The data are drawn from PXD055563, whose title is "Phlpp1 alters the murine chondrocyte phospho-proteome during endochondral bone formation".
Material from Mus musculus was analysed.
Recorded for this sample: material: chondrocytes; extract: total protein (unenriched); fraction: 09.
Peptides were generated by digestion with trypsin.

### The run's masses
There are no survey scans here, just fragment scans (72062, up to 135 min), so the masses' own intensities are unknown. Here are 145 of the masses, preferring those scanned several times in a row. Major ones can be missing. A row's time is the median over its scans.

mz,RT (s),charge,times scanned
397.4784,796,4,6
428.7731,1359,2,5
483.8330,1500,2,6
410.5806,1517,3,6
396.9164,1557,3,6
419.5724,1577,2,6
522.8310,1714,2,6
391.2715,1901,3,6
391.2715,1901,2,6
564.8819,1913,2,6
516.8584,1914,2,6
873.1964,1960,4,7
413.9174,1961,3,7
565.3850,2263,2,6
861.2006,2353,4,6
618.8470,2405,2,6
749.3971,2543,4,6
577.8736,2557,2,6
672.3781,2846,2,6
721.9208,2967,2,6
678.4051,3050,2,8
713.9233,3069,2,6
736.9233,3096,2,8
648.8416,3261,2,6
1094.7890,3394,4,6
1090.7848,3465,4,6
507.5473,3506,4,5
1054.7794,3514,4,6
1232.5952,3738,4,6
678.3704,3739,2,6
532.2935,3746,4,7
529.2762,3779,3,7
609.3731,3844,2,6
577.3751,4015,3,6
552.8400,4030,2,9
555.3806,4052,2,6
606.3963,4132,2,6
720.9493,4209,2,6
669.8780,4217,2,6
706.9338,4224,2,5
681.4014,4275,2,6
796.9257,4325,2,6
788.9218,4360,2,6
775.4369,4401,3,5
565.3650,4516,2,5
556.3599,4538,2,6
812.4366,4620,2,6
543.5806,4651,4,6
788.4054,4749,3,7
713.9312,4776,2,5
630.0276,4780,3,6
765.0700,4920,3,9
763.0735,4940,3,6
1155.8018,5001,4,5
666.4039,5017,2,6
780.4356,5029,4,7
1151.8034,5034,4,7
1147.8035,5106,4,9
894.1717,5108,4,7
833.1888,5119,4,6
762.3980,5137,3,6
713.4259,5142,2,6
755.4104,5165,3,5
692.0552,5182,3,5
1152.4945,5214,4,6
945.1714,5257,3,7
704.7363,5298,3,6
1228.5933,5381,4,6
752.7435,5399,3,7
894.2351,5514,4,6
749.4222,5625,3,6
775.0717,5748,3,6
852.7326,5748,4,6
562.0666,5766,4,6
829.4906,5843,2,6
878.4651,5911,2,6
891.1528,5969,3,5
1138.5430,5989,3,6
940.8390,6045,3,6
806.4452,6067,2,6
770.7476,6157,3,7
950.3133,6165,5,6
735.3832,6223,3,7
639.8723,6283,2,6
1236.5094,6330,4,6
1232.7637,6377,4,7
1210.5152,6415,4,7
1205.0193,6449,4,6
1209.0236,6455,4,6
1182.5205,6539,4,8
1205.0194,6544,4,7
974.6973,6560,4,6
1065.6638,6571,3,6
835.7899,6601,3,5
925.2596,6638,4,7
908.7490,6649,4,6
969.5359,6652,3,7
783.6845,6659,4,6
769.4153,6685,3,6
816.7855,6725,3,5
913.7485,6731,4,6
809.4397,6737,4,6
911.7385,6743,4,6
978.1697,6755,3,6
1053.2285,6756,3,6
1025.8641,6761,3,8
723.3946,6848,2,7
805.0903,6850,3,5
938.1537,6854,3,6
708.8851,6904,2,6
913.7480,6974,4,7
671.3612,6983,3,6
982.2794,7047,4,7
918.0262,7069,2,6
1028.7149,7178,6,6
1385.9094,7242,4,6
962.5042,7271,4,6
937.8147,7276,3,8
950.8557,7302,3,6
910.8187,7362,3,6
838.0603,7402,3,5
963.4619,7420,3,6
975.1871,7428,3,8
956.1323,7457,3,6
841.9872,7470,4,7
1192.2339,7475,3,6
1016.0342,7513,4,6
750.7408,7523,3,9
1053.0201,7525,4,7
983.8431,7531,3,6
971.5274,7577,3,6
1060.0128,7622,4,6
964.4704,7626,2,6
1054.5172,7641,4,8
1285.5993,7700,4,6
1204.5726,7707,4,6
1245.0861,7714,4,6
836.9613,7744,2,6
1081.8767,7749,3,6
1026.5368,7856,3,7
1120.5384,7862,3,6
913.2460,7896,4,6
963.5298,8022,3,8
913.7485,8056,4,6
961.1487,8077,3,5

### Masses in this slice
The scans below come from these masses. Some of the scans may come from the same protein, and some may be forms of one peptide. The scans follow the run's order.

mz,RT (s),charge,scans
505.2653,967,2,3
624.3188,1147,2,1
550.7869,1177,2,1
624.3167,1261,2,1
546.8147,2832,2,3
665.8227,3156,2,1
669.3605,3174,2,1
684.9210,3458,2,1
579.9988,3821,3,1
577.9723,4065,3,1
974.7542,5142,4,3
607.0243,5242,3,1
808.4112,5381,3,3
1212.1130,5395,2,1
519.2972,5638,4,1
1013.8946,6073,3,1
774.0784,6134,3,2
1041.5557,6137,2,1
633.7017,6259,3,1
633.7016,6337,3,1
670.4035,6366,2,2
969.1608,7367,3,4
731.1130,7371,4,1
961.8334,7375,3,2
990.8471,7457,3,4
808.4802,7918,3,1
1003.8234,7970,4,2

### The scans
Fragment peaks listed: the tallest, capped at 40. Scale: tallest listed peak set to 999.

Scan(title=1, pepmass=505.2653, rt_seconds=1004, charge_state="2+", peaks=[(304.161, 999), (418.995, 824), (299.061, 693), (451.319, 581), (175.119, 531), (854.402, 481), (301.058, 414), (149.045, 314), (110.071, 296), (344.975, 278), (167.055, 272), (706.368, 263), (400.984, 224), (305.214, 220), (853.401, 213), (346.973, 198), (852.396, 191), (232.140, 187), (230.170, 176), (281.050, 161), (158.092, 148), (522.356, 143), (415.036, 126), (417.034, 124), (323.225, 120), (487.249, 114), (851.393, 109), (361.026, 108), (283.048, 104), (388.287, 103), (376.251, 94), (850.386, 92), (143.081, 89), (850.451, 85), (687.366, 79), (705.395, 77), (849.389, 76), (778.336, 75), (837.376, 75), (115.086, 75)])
Top candidate: (tmtpro)-ASGADER (90%)
Protein: Isoform 3 of Microtubule-associated protein 6 (Map6, Q7TSJ2-3) (or a close relative)
Peak identities:
175.119: y1
304.161: y2
376.251: b1
706.368: b5
158.092: y1-NH3
305.214: tag ion

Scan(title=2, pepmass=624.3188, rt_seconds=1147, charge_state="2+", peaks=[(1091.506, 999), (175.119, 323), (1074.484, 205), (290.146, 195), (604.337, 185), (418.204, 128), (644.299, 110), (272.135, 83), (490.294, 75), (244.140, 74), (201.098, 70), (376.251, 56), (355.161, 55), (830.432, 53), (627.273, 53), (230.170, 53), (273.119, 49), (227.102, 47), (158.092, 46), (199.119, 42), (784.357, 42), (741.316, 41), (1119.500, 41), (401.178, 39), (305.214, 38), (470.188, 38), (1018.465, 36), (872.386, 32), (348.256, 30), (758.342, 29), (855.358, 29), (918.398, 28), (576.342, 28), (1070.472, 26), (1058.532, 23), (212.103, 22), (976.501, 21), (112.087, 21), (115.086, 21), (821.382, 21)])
Top candidate: (tmtpro)-ANNPEQN(deam)R (99%)
Protein: Staphylococcal nuclease domain-containing protein 1 (Snd1, Q78PY7)
Peak identities:
175.119: y1
290.146: y2
418.204: y3
644.299: y5
758.342: y6
872.386: y7
376.251: b1
490.294: b2
604.337: b3
830.432: b5
158.092: y1-NH3
272.135: y2-H2O
273.119: y2-NH3
401.178: y3-NH3
627.273: y5-NH3
741.316: y6-NH3
855.358: y7-NH3
348.256: a1
576.342: a3
212.103: int. NP
227.102: int. PE
355.161: int. PEQ
470.188: int. PEQN(deam)
112.087: imm R-NH3
305.214: tag ion

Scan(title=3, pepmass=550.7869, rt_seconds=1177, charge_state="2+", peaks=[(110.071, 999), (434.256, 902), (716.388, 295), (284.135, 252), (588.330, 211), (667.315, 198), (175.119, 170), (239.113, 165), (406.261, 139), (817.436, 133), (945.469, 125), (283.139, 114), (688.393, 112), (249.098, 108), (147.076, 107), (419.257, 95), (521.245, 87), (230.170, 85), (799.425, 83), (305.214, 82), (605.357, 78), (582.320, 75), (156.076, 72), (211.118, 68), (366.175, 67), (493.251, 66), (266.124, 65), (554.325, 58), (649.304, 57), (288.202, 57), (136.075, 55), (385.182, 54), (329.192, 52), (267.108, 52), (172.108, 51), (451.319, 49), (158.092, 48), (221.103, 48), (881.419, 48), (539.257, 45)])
Top candidate: (tmtpro)-EPGQTHQ (98%)
Protein: Isoform 3 of Microtubule-associated protein 6 (Map6, Q7TSJ2-3)
Peak identities:
147.076: y1
284.135: y2
385.182: y3
667.315: y6
434.256: b1
588.330: b3
716.388: b4
817.436: b5
266.124: y2-H2O
267.108: y2-NH3
649.304: y6-H2O
799.425: b5-H2O
406.261: a1
688.393: a4
211.118: int. TH-CO
221.103: int. TH-H2O
239.113: int. TH
283.139: int. PGQ
521.245: int. PGQTH
110.071: imm H
305.214: tag ion

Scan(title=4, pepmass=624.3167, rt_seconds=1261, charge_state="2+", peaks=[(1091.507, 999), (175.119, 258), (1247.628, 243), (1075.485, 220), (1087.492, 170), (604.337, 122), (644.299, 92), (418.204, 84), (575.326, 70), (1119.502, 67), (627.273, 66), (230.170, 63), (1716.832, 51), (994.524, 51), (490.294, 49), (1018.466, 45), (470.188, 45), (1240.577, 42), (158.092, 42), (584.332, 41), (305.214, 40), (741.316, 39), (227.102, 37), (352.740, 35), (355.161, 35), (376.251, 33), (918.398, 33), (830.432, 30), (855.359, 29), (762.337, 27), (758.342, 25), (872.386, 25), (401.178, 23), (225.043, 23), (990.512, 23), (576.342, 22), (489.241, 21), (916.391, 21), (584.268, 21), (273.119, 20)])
The same precursor as scan 2, but 2 min later. The peaks in common include that scan's b2, b3, b5, y1, y3, y5, y6 and y7.
Top candidate: (tmtpro)-ANNPEQN(deam)R (99%)
Protein: Staphylococcal nuclease domain-containing protein 1 (Snd1, Q78PY7)
Peak identities:
175.119: y1
418.204: y3
644.299: y5
758.342: y6
872.386: y7
376.251: b1
490.294: b2
604.337: b3
830.432: b5
158.092: y1-NH3
273.119: y2-NH3
401.178: y3-NH3
627.273: y5-NH3
741.316: y6-NH3
855.359: y7-NH3
576.342: a3
1247.628: p
355.161: int. PEQ
470.188: int. PEQN(deam)
305.214: tag ion

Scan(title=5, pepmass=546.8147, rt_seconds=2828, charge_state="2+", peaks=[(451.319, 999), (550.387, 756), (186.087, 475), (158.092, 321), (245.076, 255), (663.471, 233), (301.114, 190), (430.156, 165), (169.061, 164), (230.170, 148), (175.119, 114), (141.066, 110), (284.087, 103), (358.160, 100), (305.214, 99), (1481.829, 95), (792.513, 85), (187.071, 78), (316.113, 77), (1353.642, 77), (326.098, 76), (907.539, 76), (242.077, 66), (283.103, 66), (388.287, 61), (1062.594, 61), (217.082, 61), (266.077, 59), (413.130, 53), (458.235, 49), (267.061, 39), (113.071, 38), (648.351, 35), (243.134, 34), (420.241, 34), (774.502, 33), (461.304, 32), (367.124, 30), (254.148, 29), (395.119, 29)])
Top candidate: NADELVK(tmtpro) (99%)
Protein: T-complex protein 1 subunit alpha (Tcp1, P11983)
Peak identities:
451.319: y1
550.387: y2
663.471: y3
792.513: y4
907.539: y5
186.087: b2
301.114: b3
430.156: b4
774.502: y4-H2O
169.061: b2-NH3
283.103: b3-H2O
284.087: b3-NH3
413.130: b4-NH3
158.092: a2
187.071: int. AD
217.082: int. DE-CO
243.134: int. EL
245.076: int. DE
316.113: int. ADE
358.160: int. DEL
305.214: tag ion

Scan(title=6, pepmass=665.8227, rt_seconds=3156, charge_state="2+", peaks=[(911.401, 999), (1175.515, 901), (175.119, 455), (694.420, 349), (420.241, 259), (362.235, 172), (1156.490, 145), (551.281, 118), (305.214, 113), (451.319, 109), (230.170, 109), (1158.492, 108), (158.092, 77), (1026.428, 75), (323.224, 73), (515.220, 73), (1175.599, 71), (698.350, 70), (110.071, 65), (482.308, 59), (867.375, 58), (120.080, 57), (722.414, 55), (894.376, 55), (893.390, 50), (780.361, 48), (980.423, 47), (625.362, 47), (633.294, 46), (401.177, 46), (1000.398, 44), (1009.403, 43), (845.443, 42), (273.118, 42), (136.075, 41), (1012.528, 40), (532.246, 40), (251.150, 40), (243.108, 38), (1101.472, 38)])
Top candidate: (tmtpro)-N(deam)MFTNQDR (99%)
Protein: Peptidyl-prolyl cis-trans isomerase FKBP9 (Fkbp9, Q9Z247)
Peak identities:
175.119: y1
532.246: y4
633.294: y5
780.361: y6
911.401: y7
420.241: b1
551.281: b2
698.350: b3
158.092: y1-NH3
273.118: y2-NH3
401.177: y3-NH3
515.220: y4-NH3
893.390: y7-H2O
894.376: y7-NH3
243.108: int. NQ
120.080: imm F
305.214: tag ion

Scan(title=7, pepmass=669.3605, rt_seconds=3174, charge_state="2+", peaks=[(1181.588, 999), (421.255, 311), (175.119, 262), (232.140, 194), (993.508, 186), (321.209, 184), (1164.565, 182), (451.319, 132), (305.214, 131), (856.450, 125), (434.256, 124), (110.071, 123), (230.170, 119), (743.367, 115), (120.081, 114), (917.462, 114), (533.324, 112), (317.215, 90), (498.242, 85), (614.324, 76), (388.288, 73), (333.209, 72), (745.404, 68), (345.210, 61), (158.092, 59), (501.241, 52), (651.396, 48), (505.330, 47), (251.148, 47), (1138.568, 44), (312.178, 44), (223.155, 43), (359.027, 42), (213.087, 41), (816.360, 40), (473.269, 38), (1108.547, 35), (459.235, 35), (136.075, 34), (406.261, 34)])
Top candidate: (tmtpro)-TVH(ox)SGDFVR (70%)
Protein: Peptidyl-prolyl cis-trans isomerase FKBP9 (Fkbp9, Q9Z247), if the peptide is right
Peak identities:
175.119: y1
421.255: y3
406.261: b1
505.330: b2
917.462: b6
459.235: b6^2
158.092: y1-NH3
816.360: y7-NH3
110.071: imm H
120.081: imm F
305.214: tag ion

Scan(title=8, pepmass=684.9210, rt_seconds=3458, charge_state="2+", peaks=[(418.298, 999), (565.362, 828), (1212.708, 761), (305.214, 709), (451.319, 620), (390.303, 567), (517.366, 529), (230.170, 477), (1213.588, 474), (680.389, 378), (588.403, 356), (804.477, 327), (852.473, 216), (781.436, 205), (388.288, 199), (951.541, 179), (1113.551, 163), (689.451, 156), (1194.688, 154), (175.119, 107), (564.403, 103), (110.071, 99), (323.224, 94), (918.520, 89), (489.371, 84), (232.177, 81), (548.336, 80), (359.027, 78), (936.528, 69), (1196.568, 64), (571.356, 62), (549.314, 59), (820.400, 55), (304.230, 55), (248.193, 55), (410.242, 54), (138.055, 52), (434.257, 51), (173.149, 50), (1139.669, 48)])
Top candidate: (tmtpro)-IVATN(deam)NK(tmtpro) (99%)
Protein: Thioredoxin reductase 1, cytoplasmic (Txnrd1, Q9JMH6)
Peak identities:
451.319: y1
565.362: y2
680.389: y3
781.436: y4
852.473: y5
951.541: y6
418.298: b1
517.366: b2
588.403: b3
689.451: b4
804.477: b5
918.520: b6
548.336: y2-NH3
390.303: a1
489.371: a2
305.214: tag ion

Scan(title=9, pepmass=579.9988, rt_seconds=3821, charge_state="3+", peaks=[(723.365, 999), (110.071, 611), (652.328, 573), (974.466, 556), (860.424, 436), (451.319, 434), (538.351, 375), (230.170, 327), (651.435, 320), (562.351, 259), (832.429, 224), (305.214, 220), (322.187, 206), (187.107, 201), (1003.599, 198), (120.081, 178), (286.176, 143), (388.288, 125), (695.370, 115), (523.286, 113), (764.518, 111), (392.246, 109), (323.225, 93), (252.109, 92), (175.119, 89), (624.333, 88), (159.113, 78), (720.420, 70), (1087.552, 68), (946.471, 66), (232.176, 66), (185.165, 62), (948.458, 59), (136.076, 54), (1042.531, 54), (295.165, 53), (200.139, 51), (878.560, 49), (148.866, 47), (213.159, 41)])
Top candidate: (tmtpro)-SMEAHNILSK(tmtpro) (99%)
Protein: RNA polymerase II subunit A C-terminal domain phosphatase SSU72 (Ssu72, Q9CY97)
Peak identities:
451.319: y1
538.351: y2
651.435: y3
764.518: y4
878.560: y5
392.246: b1
523.286: b2
652.328: b3
723.365: b4
860.424: b5
974.466: b6
1087.552: b7
624.333: a3
695.370: a4
832.429: a5
946.471: a6
252.109: int. HN
110.071: imm H
305.214: tag ion

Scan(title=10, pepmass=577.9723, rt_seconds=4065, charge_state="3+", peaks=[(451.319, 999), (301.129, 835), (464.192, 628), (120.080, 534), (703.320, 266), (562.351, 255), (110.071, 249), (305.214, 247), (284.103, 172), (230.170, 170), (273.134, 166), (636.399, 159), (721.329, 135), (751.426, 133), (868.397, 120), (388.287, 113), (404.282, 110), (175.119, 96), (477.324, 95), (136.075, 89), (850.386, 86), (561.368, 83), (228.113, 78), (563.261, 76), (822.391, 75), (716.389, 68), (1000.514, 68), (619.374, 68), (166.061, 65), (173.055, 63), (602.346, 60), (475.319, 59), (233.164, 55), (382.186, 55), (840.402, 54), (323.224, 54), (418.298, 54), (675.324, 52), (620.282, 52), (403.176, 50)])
Top candidate: YHYVGTFLDGQK(tmtpro) (99%)
Protein: Peptidyl-prolyl cis-trans isomerase FKBP9 (Fkbp9, Q9Z247)
Peak identities:
451.319: y1
636.399: y3
751.426: y4
716.389: y10^2
301.129: b2
464.192: b3
563.261: b4
620.282: b5
721.329: b6
868.397: b7
561.368: y2-H2O
562.351: y2-NH3
619.374: y3-NH3
703.320: b6-H2O
850.386: b7-H2O
273.134: a2
840.402: a7
173.055: int. DG
110.071: imm H
120.080: imm F
136.075: imm Y
305.214: tag ion

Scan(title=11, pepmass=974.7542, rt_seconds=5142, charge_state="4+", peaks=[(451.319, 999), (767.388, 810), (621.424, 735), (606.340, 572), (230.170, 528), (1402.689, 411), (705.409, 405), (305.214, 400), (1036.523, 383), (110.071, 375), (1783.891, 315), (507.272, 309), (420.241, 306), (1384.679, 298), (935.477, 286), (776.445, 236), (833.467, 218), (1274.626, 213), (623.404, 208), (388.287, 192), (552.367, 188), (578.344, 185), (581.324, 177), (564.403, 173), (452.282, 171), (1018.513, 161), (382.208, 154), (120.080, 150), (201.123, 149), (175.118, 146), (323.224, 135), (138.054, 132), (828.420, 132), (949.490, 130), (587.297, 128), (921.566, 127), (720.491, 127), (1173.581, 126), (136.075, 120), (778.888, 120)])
Top candidate: (tmtpro)-FEGEPATHTQPGVQLQSNTYDLQESNVGLK(tmtpro) (99%)
Protein: Septin-6 (Septin6, Q9R1T4)
Peak identities:
451.319: y1
564.403: y2
621.424: y3
720.491: y4
921.566: y6
452.282: b1
581.324: b2
767.388: b4
935.477: b6
1036.523: b7
1173.581: b8
587.297: b8^2
1274.626: b9
1402.689: b10
778.888: b12^2
828.420: b13^2
1783.891: b14
1018.513: b7-H2O
1384.679: b10-H2O
382.208: int. QPGV
110.071: imm H
120.080: imm F
136.075: imm Y
305.214: tag ion

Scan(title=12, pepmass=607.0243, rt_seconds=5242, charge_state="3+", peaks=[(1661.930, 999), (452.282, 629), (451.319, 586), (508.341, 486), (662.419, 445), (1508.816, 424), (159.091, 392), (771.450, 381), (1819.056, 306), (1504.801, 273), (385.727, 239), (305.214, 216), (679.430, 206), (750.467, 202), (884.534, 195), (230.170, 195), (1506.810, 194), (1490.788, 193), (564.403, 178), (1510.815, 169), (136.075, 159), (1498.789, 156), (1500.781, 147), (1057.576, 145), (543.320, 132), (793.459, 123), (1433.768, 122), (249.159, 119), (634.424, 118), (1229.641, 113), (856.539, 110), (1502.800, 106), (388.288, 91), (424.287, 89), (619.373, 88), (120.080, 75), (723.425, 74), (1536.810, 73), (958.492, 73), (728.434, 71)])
Top candidate: (tmtpro)-QAGVFEPTIVK(tmtpro) and a sodium ion in place of a proton (+21.982 Da), position not fixed by the fragments (25%)
Protein: T-complex protein 1 subunit alpha (Tcp1, P11983), if the peptide is right
Peak identities:
451.319: y1
958.492: b6
543.320: b3-H2O
1819.056: p
120.080: imm F
305.214: tag ion

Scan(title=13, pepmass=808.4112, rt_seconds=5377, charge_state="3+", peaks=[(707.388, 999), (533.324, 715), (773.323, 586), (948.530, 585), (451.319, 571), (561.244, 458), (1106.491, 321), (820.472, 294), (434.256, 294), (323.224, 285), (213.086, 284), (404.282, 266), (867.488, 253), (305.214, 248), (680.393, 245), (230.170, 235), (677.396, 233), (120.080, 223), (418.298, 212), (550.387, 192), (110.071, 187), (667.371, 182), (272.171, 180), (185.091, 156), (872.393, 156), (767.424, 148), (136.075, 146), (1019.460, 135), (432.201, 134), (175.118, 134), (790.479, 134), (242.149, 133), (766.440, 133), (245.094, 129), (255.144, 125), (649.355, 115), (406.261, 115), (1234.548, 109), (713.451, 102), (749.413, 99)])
Top candidate: (tmtpro)-VSSELQIQQSFVPDEC(cam)PR (99%)
Protein: Peptidyl-prolyl cis-trans isomerase FKBP9 (Fkbp9, Q9Z247)
Peak identities:
175.118: y1
272.171: y2
432.201: y3
561.244: y4
773.323: y6
872.393: y7
1019.460: y8
1106.491: y9
1234.548: y10
404.282: b1
707.388: b4
820.472: b5
948.530: b6
255.144: y2-NH3
185.091: int. PD-CO
213.086: int. PD
242.149: int. LQ
120.080: imm F
305.214: tag ion

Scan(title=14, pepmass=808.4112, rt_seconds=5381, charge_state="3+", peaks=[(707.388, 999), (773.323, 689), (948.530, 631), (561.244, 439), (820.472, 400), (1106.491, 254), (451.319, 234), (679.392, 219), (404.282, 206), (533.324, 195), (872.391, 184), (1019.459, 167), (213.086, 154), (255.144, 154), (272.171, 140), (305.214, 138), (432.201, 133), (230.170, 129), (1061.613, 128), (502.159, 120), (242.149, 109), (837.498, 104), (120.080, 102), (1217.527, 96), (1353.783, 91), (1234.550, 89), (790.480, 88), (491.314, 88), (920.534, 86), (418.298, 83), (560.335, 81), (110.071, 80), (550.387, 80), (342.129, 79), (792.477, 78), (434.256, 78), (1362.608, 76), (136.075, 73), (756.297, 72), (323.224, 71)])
Same precursor as scan 13 and at about the same time. Shared peaks include scan 13's y2, y3, y4, y6, y7, y8, y9 and y10.
Top candidate: (tmtpro)-VSSELQIQQSFVPDEC(cam)PR (99%)
Protein: Peptidyl-prolyl cis-trans isomerase FKBP9 (Fkbp9, Q9Z247)
Peak identities:
272.171: y2
432.201: y3
561.244: y4
773.323: y6
872.391: y7
1019.459: y8
1106.491: y9
1234.550: y10
1362.608: y11
404.282: b1
491.314: b2
707.388: b4
820.472: b5
948.530: b6
1061.613: b7
255.144: y2-NH3
756.297: y6-NH3
1217.527: y10-NH3
560.335: b3-H2O
679.392: a4
792.477: a5
920.534: a6
213.086: int. PD
242.149: int. LQ
342.129: int. PDE
502.159: int. PDEC(cam)
120.080: imm F
305.214: tag ion

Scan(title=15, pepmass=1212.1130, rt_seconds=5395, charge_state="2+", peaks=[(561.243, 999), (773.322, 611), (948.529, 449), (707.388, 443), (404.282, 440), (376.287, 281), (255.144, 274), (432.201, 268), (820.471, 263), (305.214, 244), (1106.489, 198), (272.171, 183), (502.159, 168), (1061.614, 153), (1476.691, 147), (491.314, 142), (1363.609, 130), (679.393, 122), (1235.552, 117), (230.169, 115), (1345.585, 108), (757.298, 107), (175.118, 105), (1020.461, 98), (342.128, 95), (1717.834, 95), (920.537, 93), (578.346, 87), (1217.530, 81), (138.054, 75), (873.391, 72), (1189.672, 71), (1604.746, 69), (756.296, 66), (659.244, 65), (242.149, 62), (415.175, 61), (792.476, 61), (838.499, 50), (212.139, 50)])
Same neutral mass as scan 13, at another charge and at about the same time. Recurring here: that scan's b5, b6, y1, y2, y3, y4, y6 and y9.
Top candidate: (tmtpro)-VSSELQIQQSFVPDEC(cam)PR (99%)
Protein: Peptidyl-prolyl cis-trans isomerase FKBP9 (Fkbp9, Q9Z247)
Peak identities:
175.118: y1
272.171: y2
432.201: y3
561.243: y4
773.322: y6
1106.489: y9
404.282: b1
491.314: b2
578.346: b3
707.388: b4
820.471: b5
948.529: b6
1061.614: b7
1189.672: b8
255.144: y2-NH3
415.175: y3-NH3
659.244: y5-NH3
756.296: y6-NH3
1217.530: y10-NH3
1345.585: y11-NH3
376.287: a1
679.393: a4
792.476: a5
920.537: a6
242.149: int. LQ
342.128: int. PDE
502.159: int. PDEC(cam)
305.214: tag ion

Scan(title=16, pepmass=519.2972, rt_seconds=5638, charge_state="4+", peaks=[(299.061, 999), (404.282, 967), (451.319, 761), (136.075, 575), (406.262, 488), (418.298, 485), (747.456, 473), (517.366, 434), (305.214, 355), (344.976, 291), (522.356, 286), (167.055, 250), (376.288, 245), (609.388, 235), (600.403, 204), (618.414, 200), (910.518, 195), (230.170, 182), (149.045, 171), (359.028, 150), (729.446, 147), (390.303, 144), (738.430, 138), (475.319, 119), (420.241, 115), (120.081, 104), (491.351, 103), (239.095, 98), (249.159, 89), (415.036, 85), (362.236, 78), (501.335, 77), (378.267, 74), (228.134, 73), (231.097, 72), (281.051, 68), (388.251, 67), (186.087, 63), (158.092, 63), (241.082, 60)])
Top candidate: (tmtpro)-VITEYLNAQESAK(tmtpro) (99%)
Protein: Staphylococcal nuclease domain-containing protein 1 (Snd1, Q78PY7)
Peak identities:
451.319: y1
522.356: y2
609.388: y3
738.430: y4
404.282: b1
517.366: b2
618.414: b3
747.456: b4
910.518: b5
600.403: b3-H2O
729.446: b4-H2O
376.288: a1
158.092: int. NA-CO
186.087: int. NA
228.134: int. LN
231.097: int. TE
136.075: imm Y
305.214: tag ion

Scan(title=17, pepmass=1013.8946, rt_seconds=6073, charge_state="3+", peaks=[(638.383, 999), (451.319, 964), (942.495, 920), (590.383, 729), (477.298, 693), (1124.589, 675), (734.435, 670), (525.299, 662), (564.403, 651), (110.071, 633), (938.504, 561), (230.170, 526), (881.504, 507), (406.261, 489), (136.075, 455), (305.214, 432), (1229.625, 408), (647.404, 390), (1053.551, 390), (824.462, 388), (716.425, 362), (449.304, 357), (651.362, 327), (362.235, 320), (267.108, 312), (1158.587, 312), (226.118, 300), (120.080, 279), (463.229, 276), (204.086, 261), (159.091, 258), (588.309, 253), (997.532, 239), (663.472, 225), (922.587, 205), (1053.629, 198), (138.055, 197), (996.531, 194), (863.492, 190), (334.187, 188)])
Top candidate: (tmtpro)-TAIGSFN(deam)GALSTVPVHEMGTTVIK(tmtpro) (99%)
Protein: Acetyl-CoA acetyltransferase, cytosolic (Acat2, Q8CAY6)
Peak identities:
451.319: y1
564.403: y2
663.472: y3
922.587: y6
1053.629: y7
406.261: b1
477.298: b2
590.383: b3
647.404: b4
734.435: b5
881.504: b6
996.531: b7
1053.551: b8
1124.589: b9
651.362: y9-H2O^2
716.425: b5-H2O
863.492: b6-H2O
1229.625: b22-H2O^2
449.304: a2
267.108: int. HE
334.187: int. PVH
463.229: int. PVHE
110.071: imm H
120.080: imm F
305.214: tag ion
997.532: b7+i

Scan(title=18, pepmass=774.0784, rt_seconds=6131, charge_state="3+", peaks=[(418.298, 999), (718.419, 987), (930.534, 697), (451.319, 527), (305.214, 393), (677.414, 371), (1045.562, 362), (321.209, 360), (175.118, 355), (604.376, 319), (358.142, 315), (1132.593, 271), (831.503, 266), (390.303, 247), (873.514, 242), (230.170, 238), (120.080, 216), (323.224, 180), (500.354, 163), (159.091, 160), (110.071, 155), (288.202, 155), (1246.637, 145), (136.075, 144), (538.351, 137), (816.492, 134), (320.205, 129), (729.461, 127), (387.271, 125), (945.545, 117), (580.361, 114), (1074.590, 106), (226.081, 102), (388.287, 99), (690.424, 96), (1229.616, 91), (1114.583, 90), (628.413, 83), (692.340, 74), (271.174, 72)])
Top candidate: (tmtpro)-IWNLNENSN(deam)GGSTQLVLR (99%)
Protein: F-box-like/WD repeat-containing protein TBL1X (Tbl1x, Q9QXE7)
Peak identities:
175.118: y1
288.202: y2
387.271: y3
500.354: y4
628.413: y5
729.461: y6
816.492: y7
873.514: y8
930.534: y9
1045.562: y10
1132.593: y11
1246.637: y12
418.298: b1
604.376: b2
718.419: b3
831.503: b4
945.545: b5
1074.590: b6
271.174: y2-NH3
1114.583: y11-H2O
1229.616: y12-NH3
390.303: a1
690.424: a3
159.091: imm W
305.214: tag ion

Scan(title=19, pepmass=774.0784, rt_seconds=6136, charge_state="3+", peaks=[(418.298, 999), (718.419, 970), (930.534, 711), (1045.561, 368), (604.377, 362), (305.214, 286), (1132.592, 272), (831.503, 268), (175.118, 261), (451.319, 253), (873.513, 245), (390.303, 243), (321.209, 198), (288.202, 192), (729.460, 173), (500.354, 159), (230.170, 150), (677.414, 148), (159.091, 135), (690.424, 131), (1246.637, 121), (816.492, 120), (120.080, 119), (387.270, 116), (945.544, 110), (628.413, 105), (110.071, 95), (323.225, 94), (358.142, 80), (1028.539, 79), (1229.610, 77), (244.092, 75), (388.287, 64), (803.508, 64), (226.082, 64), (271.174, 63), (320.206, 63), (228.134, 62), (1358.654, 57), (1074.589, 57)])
The same precursor as scan 18 and at about the same time. The peaks in common include scan 18's y5, y6, y7, y8, y9, y10, y11 and y12.
Top candidate: (tmtpro)-IWNLNENSN(deam)GGSTQLVLR (99%)
Protein: F-box-like/WD repeat-containing protein TBL1X (Tbl1x, Q9QXE7)
Peak identities:
175.118: y1
288.202: y2
387.270: y3
500.354: y4
628.413: y5
729.460: y6
816.492: y7
873.513: y8
930.534: y9
1045.561: y10
1132.592: y11
1246.637: y12
418.298: b1
604.377: b2
718.419: b3
831.503: b4
945.544: b5
1074.589: b6
271.174: y2-NH3
1028.539: y10-NH3
1229.610: y12-NH3
1358.654: y13-NH3
390.303: a1
690.424: a3
803.508: a4
226.082: int. NE-H2O
228.134: int. NL
244.092: int. NE
159.091: imm W
305.214: tag ion

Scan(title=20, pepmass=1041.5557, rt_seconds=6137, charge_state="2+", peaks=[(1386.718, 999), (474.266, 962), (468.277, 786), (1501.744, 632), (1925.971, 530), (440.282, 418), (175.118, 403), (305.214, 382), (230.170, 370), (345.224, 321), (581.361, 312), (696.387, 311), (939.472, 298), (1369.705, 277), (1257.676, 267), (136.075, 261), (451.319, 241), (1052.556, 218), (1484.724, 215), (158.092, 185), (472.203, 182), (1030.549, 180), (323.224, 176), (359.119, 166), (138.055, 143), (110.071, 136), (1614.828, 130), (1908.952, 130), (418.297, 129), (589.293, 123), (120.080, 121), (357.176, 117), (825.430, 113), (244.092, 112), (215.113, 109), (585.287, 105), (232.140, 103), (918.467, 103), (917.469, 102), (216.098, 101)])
Top candidate: (tmtpro)-YIN(deam)ENLIINTDELGR (99%)
Protein: T-complex protein 1 subunit alpha (Tcp1, P11983)
Peak identities:
175.118: y1
232.140: y2
345.224: y3
474.266: y4
589.293: y5
917.469: y8
1030.549: y9
1257.676: y11
1386.718: y12
1501.744: y13
1614.828: y14
468.277: b1
581.361: b2
696.387: b3
825.430: b4
939.472: b5
1052.556: b6
158.092: y1-NH3
215.113: y2-NH3
1484.724: y13-NH3
440.282: a1
216.098: int. NT
244.092: int. EN
357.176: int. ENL
359.119: int. N(deam)EN
472.203: int. IN(deam)EN
136.075: imm Y
305.214: tag ion
918.467: y8+i

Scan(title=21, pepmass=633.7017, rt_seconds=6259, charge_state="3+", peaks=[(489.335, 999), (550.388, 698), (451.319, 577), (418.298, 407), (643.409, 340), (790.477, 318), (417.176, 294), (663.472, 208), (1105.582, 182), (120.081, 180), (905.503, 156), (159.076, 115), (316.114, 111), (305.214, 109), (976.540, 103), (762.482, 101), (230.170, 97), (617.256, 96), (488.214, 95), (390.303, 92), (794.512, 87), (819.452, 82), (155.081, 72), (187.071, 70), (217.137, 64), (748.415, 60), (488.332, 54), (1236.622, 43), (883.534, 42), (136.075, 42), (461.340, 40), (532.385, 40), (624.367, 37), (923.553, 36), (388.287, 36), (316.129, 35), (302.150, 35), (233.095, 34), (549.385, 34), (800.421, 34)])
Top candidate: (tmtpro)-LAPGFN(deam)AEMIVK(tmtpro) (99%)
Protein: Peptidyl-prolyl cis-trans isomerase FKBP9 (Fkbp9, Q9Z247)
Peak identities:
451.319: y1
550.388: y2
663.472: y3
794.512: y4
923.553: y5
418.298: b1
489.335: b2
643.409: b4
790.477: b5
905.503: b6
976.540: b7
1105.582: b8
1236.622: b9
390.303: a1
461.340: a2
762.482: a5
155.081: int. PG
159.076: int. N(deam)A-CO
187.071: int. N(deam)A
302.150: int. PGF
316.114: int. N(deam)AE
417.176: int. PGFN(deam)
488.214: int. PGFN(deam)A
617.256: int. PGFN(deam)AE
120.081: imm F
305.214: tag ion

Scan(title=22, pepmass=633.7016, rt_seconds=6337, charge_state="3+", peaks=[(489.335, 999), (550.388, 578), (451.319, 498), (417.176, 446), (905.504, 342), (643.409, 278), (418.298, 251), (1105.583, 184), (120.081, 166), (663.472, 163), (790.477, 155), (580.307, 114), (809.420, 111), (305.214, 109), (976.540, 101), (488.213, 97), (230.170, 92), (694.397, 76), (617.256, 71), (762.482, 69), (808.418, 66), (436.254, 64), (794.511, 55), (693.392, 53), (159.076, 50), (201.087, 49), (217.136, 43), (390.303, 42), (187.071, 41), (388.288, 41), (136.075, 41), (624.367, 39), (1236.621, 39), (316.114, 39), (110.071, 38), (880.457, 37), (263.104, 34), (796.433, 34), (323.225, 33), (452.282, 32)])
Same precursor as scan 21. Shared peaks include scan 21's b6, b7, b8, b9, y1, y2, y3 and y4.
Top candidate: (tmtpro)-LAPGFN(deam)AEMIVK(tmtpro) (99%)
Protein: Peptidyl-prolyl cis-trans isomerase FKBP9 (Fkbp9, Q9Z247)
Peak identities:
451.319: y1
550.388: y2
663.472: y3
794.511: y4
418.298: b1
489.335: b2
643.409: b4
790.477: b5
905.504: b6
976.540: b7
1105.583: b8
1236.621: b9
390.303: a1
762.482: a5
159.076: int. N(deam)A-CO
187.071: int. N(deam)A
201.087: int. AE
263.104: int. FN(deam)
316.114: int. N(deam)AE
417.176: int. PGFN(deam)
488.213: int. PGFN(deam)A
617.256: int. PGFN(deam)AE
120.081: imm F
305.214: tag ion

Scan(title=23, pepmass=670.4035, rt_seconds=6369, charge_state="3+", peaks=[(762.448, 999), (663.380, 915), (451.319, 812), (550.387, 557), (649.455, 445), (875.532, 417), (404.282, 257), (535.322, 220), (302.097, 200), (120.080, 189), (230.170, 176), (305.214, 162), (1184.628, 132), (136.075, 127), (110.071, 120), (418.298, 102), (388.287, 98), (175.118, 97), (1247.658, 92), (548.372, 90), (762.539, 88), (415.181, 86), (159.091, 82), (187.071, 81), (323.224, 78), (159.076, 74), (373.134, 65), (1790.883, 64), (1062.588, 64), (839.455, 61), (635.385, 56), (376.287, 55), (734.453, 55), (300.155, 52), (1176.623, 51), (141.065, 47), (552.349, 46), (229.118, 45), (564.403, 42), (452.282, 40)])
Top candidate: (tmtpro)-VMQVLN(deam)ADAIVVK(tmtpro) (90%)
Protein: Staphylococcal nuclease domain-containing protein 1 (Snd1, Q78PY7)
Peak identities:
451.319: y1
550.387: y2
649.455: y3
762.539: y4
404.282: b1
535.322: b2
663.380: b3
762.448: b4
875.532: b5
1176.623: b8
1247.658: b9
376.287: a1
635.385: a3
734.453: a4
159.076: int. N(deam)A-CO
187.071: int. N(deam)A
229.118: int. LN(deam)
300.155: int. LN(deam)A
302.097: int. N(deam)AD
373.134: int. N(deam)ADA
415.181: int. LN(deam)AD
305.214: tag ion

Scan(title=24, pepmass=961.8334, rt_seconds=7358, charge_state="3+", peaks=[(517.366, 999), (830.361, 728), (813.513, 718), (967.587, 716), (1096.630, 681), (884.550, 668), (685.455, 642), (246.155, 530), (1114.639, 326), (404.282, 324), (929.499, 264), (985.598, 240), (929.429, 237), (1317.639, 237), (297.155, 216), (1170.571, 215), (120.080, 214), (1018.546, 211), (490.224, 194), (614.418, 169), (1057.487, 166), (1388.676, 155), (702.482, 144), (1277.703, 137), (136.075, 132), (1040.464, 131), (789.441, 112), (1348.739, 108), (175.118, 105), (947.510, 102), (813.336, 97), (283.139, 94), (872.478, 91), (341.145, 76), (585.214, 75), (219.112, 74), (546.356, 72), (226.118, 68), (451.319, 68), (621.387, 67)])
Top candidate: (tmtpro)-VLPAQATEYAFAFIQVPQDEDAR (99%)
Protein: Staphylococcal nuclease domain-containing protein 1 (Snd1, Q78PY7)
Peak identities:
175.118: y1
246.155: y2
490.224: y4
830.361: y7
929.429: y8
1057.487: y9
1170.571: y10
1317.639: y11
1388.676: y12
404.282: b1
517.366: b2
614.418: b3
685.455: b4
813.513: b5
884.550: b6
985.598: b7
1114.639: b8
1277.703: b9
1348.739: b10
813.336: y7-NH3
1040.464: y9-NH3
967.587: b7-H2O
1096.630: b8-H2O
219.112: int. AF
226.118: int. PQ
297.155: int. PAQ
341.145: int. PQD
585.214: int. PQDED
120.080: imm F
136.075: imm Y

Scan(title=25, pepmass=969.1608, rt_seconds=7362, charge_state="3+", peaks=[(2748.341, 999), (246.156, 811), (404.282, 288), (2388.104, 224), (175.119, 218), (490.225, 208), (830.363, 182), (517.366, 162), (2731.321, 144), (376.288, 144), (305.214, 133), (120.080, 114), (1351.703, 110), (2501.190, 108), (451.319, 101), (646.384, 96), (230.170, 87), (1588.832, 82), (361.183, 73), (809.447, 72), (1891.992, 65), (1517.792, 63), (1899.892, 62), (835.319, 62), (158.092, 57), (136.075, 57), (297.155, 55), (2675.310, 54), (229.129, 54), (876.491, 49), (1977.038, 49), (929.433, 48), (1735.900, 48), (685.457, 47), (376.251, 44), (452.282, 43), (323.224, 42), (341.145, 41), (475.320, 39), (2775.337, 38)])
Relative to scan 24, the neutral mass is about 21.98 Da heavier. Shared peaks include scan 24's b1, b2, b4, y1, y2, y4, y7 and y8.
Top candidate: (tmtpro)-VLPAQATEYAFAFIQVPQDEDAR with a sodium ion in place of a proton (+21.982 Da); the site is not settled (90%)
Protein: Staphylococcal nuclease domain-containing protein 1 (Snd1, Q78PY7)
Peak identities:
175.119: y1
246.156: y2
361.183: y3
490.225: y4
830.363: y7
929.433: y8
404.282: b1
517.366: b2
685.457: b4
1517.792: b11
1588.832: b12
1735.900: b13
1977.038: b15
158.092: y1-NH3
229.129: y2-NH3
376.288: a1
297.155: int. PAQ
341.145: int. PQD
120.080: imm F
136.075: imm Y
305.214: tag ion

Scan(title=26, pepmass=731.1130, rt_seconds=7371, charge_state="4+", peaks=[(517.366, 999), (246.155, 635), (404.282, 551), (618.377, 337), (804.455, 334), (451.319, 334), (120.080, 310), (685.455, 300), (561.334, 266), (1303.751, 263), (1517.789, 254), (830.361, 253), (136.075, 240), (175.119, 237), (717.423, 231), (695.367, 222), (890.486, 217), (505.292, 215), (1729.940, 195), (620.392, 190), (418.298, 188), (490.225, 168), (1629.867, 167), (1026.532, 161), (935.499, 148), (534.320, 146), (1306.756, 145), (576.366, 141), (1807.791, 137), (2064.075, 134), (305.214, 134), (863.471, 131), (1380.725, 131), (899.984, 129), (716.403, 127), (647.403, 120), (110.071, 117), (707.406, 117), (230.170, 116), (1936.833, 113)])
Top candidate: (tmtpro)-VLPAQATEYAFAFIQVPQDEDAR plus a calcium ion in place of two protons (+37.947 Da), site not determined (40%)
Protein: Staphylococcal nuclease domain-containing protein 1 (Snd1, Q78PY7), if the peptide is right
Peak identities:
175.119: y1
246.155: y2
490.225: y4
1807.791: y15
1936.833: y16
404.282: b1
517.366: b2
685.455: b4
120.080: imm F
136.075: imm Y
305.214: tag ion

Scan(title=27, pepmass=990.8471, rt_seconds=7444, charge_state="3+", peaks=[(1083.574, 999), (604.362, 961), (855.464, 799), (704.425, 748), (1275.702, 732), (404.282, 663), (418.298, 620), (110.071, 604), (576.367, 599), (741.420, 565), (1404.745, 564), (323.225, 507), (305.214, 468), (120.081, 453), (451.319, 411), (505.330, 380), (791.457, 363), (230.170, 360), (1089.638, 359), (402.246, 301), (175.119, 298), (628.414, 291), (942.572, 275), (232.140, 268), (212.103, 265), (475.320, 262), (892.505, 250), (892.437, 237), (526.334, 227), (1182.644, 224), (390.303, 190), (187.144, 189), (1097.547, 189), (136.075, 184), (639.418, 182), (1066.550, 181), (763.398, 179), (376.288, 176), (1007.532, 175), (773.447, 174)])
Top candidate: (tmtpro)-VTAQSTN(deam)SEETIEGEFNTVLLAVGR (98%)
Protein: Thioredoxin reductase 1, cytoplasmic (Txnrd1, Q9JMH6)
Peak identities:
175.119: y1
232.140: y2
402.246: y4
628.414: y6
942.572: y9
1089.638: y10
1275.702: y12
1404.745: y13
404.282: b1
505.330: b2
576.367: b3
704.425: b4
791.457: b5
892.505: b6
1007.532: b7
773.447: b5-H2O
376.288: a1
120.081: imm F
305.214: tag ion

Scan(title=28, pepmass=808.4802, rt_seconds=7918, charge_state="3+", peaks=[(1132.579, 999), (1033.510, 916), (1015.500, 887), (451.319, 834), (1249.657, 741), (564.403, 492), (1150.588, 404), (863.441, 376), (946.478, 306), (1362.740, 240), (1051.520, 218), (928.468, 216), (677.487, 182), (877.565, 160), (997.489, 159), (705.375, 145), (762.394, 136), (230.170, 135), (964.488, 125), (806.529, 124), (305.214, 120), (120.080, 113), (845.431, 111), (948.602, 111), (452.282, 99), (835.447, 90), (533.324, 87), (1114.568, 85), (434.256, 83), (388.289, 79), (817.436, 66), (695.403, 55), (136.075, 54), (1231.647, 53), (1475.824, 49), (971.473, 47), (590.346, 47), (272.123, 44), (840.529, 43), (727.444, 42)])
Top candidate: (tmtpro)-EVGDGTTSVVIIAAELLK(tmtpro) (99%)
Protein: T-complex protein 1 subunit alpha (Tcp1, P11983)
Peak identities:
451.319: y1
564.403: y2
677.487: y3
806.529: y4
877.565: y5
948.602: y6
434.256: b1
533.324: b2
590.346: b3
705.375: b4
762.394: b5
863.441: b6
964.488: b7
1051.520: b8
1150.588: b9
1249.657: b10
1362.740: b11
1475.824: b12
845.431: b6-H2O
946.478: b7-H2O
1033.510: b8-H2O
1132.579: b9-H2O
1231.647: b10-H2O
835.447: a6
272.123: int. VGD
305.214: tag ion

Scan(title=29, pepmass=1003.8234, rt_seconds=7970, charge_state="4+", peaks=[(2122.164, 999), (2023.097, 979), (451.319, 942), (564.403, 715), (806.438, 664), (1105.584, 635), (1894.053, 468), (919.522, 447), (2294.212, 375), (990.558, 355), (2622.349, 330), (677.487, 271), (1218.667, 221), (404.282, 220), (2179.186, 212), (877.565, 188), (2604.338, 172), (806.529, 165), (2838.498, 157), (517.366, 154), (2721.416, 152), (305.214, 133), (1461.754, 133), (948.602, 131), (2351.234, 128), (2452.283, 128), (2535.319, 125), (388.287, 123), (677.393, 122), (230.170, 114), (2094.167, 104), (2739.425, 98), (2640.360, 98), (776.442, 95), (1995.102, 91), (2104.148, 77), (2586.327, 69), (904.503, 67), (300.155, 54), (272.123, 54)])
Against scan 28, this peptide measures about 1588.85 Da heavier. Recurring here: scan 28's y1, y2, y3, y4, y5 and y6. Shifted by that mass: scan 28's b1 to 2023.097 (b12 here), b2 to 2122.164 (b13 here), b3 to 2179.186 (b14 here), b4 to 2294.212 (b15 here), b5 to 2351.234 (b16 here).
Top candidate: (tmtpro)-VLC(cam)ELADLQDK(tmtpro)EVGDGTTSVVIIAAELLK(tmtpro) (99%)
Protein: T-complex protein 1 subunit alpha (Tcp1, P11983)
Peak identities:
451.319: y1
564.403: y2
677.487: y3
806.529: y4
877.565: y5
948.602: y6
404.282: b1
517.366: b2
677.393: b3
806.438: b4
919.522: b5
990.558: b6
1105.584: b7
1218.667: b8
1461.754: b10
1894.053: b11
2023.097: b12
2122.164: b13
2179.186: b14
2294.212: b15
2351.234: b16
2452.283: b17
2640.360: b19
2739.425: b20
2838.498: b21
2104.148: b13-H2O
2535.319: b18-H2O
2622.349: b19-H2O
2721.416: b20-H2O
1995.102: a12
2094.167: a13
272.123: int. VGD
300.155: int. LAD
776.442: int. DK(tmtpro)EV
305.214: tag ion

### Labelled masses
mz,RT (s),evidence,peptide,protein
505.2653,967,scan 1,(tmtpro)-ASGADER,Map6 (or a close relative)
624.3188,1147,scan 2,(tmtpro)-ANNPEQN(deam)R,Snd1
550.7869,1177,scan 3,(tmtpro)-EPGQTHQ,Map6
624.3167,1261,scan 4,(tmtpro)-ANNPEQN(deam)R,Snd1
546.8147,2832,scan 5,NADELVK(tmtpro),Tcp1
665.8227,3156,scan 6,(tmtpro)-N(deam)MFTNQDR,Fkbp9
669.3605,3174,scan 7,(tmtpro)-TVH(ox)SGDFVR (uncertain),"Fkbp9, if the peptide is right"
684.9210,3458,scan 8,(tmtpro)-IVATN(deam)NK(tmtpro),Txnrd1
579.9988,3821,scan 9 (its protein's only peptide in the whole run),(tmtpro)-SMEAHNILSK(tmtpro),Ssu72 (rests on one peptide)
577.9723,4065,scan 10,YHYVGTFLDGQK(tmtpro),Fkbp9
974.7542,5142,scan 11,(tmtpro)-FEGEPATHTQPGVQLQSNTYDLQESNVGLK(tmtpro),Septin6
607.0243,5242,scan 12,(tmtpro)-QAGVFEPTIVK(tmtpro) with a sodium ion in place of a proton (+21.982 Da); the site is not settled (only a guess),"Tcp1, if the peptide is right"
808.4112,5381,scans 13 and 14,(tmtpro)-VSSELQIQQSFVPDEC(cam)PR,Fkbp9
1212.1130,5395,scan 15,(tmtpro)-VSSELQIQQSFVPDEC(cam)PR,Fkbp9
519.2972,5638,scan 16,(tmtpro)-VITEYLNAQESAK(tmtpro),Snd1
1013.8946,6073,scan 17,(tmtpro)-TAIGSFN(deam)GALSTVPVHEMGTTVIK(tmtpro),Acat2
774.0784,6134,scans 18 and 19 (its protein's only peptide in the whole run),(tmtpro)-IWNLNENSN(deam)GGSTQLVLR,Tbl1x (rests on one peptide)
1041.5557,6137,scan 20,(tmtpro)-YIN(deam)ENLIINTDELGR,Tcp1
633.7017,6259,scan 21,(tmtpro)-LAPGFN(deam)AEMIVK(tmtpro),Fkbp9
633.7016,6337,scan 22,(tmtpro)-LAPGFN(deam)AEMIVK(tmtpro),Fkbp9
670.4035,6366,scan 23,(tmtpro)-VMQVLN(deam)ADAIVVK(tmtpro),Snd1
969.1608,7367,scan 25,(tmtpro)-VLPAQATEYAFAFIQVPQDEDAR + a sodium ion in place of a proton (+21.982 Da) (site open),Snd1
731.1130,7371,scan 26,"(tmtpro)-VLPAQATEYAFAFIQVPQDEDAR plus a calcium ion in place of two protons (+37.947 Da), site not determined (only a guess)","Snd1, if the peptide is right"
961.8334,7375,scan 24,(tmtpro)-VLPAQATEYAFAFIQVPQDEDAR,Snd1
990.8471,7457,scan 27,(tmtpro)-VTAQSTN(deam)SEETIEGEFNTVLLAVGR,Txnrd1
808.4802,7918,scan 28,(tmtpro)-EVGDGTTSVVIIAAELLK(tmtpro),Tcp1
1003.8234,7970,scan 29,(tmtpro)-VLC(cam)ELADLQDK(tmtpro)EVGDGTTSVVIIAAELLK(tmtpro),Tcp1

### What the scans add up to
- Scans 1 and 3: 2 peptides of Isoform 3 of Microtubule-associated protein 6 (Map6, Q7TSJ2-3). These scans cover residues 162-168 and 300-306 of its 306 residues. 1 of the peptides could also come from a close relative.
- Scans 2, 4, 16, 23, 24 and 25: 4 peptides of Staphylococcal nuclease domain-containing protein 1 (Snd1, Q78PY7). These scans cover residues 141-148, 347-359, 788-810 and 874-886 of its 910 residues. Scan 26 may belong here too.
- Scans 5, 20, 28 and 29: 4 peptides of T-complex protein 1 subunit alpha (Tcp1, P11983). These scans cover residues 74-109 and 131-145 of its 556 residues. Scan 12 may belong here too.
- Scans 6, 10, 13, 14, 15, 21 and 22: 4 peptides of Peptidyl-prolyl cis-trans isomerase FKBP9 (Fkbp9, Q9Z247). These scans cover residues 32-49, 59-70 and 528-547 of its 570 residues. Scan 7 may belong here too.
- Scans 8 and 27: 2 peptides of Thioredoxin reductase 1, cytoplasmic (Txnrd1, Q9JMH6). These scans cover residues 254-260 and 383-407 of its 613 residues.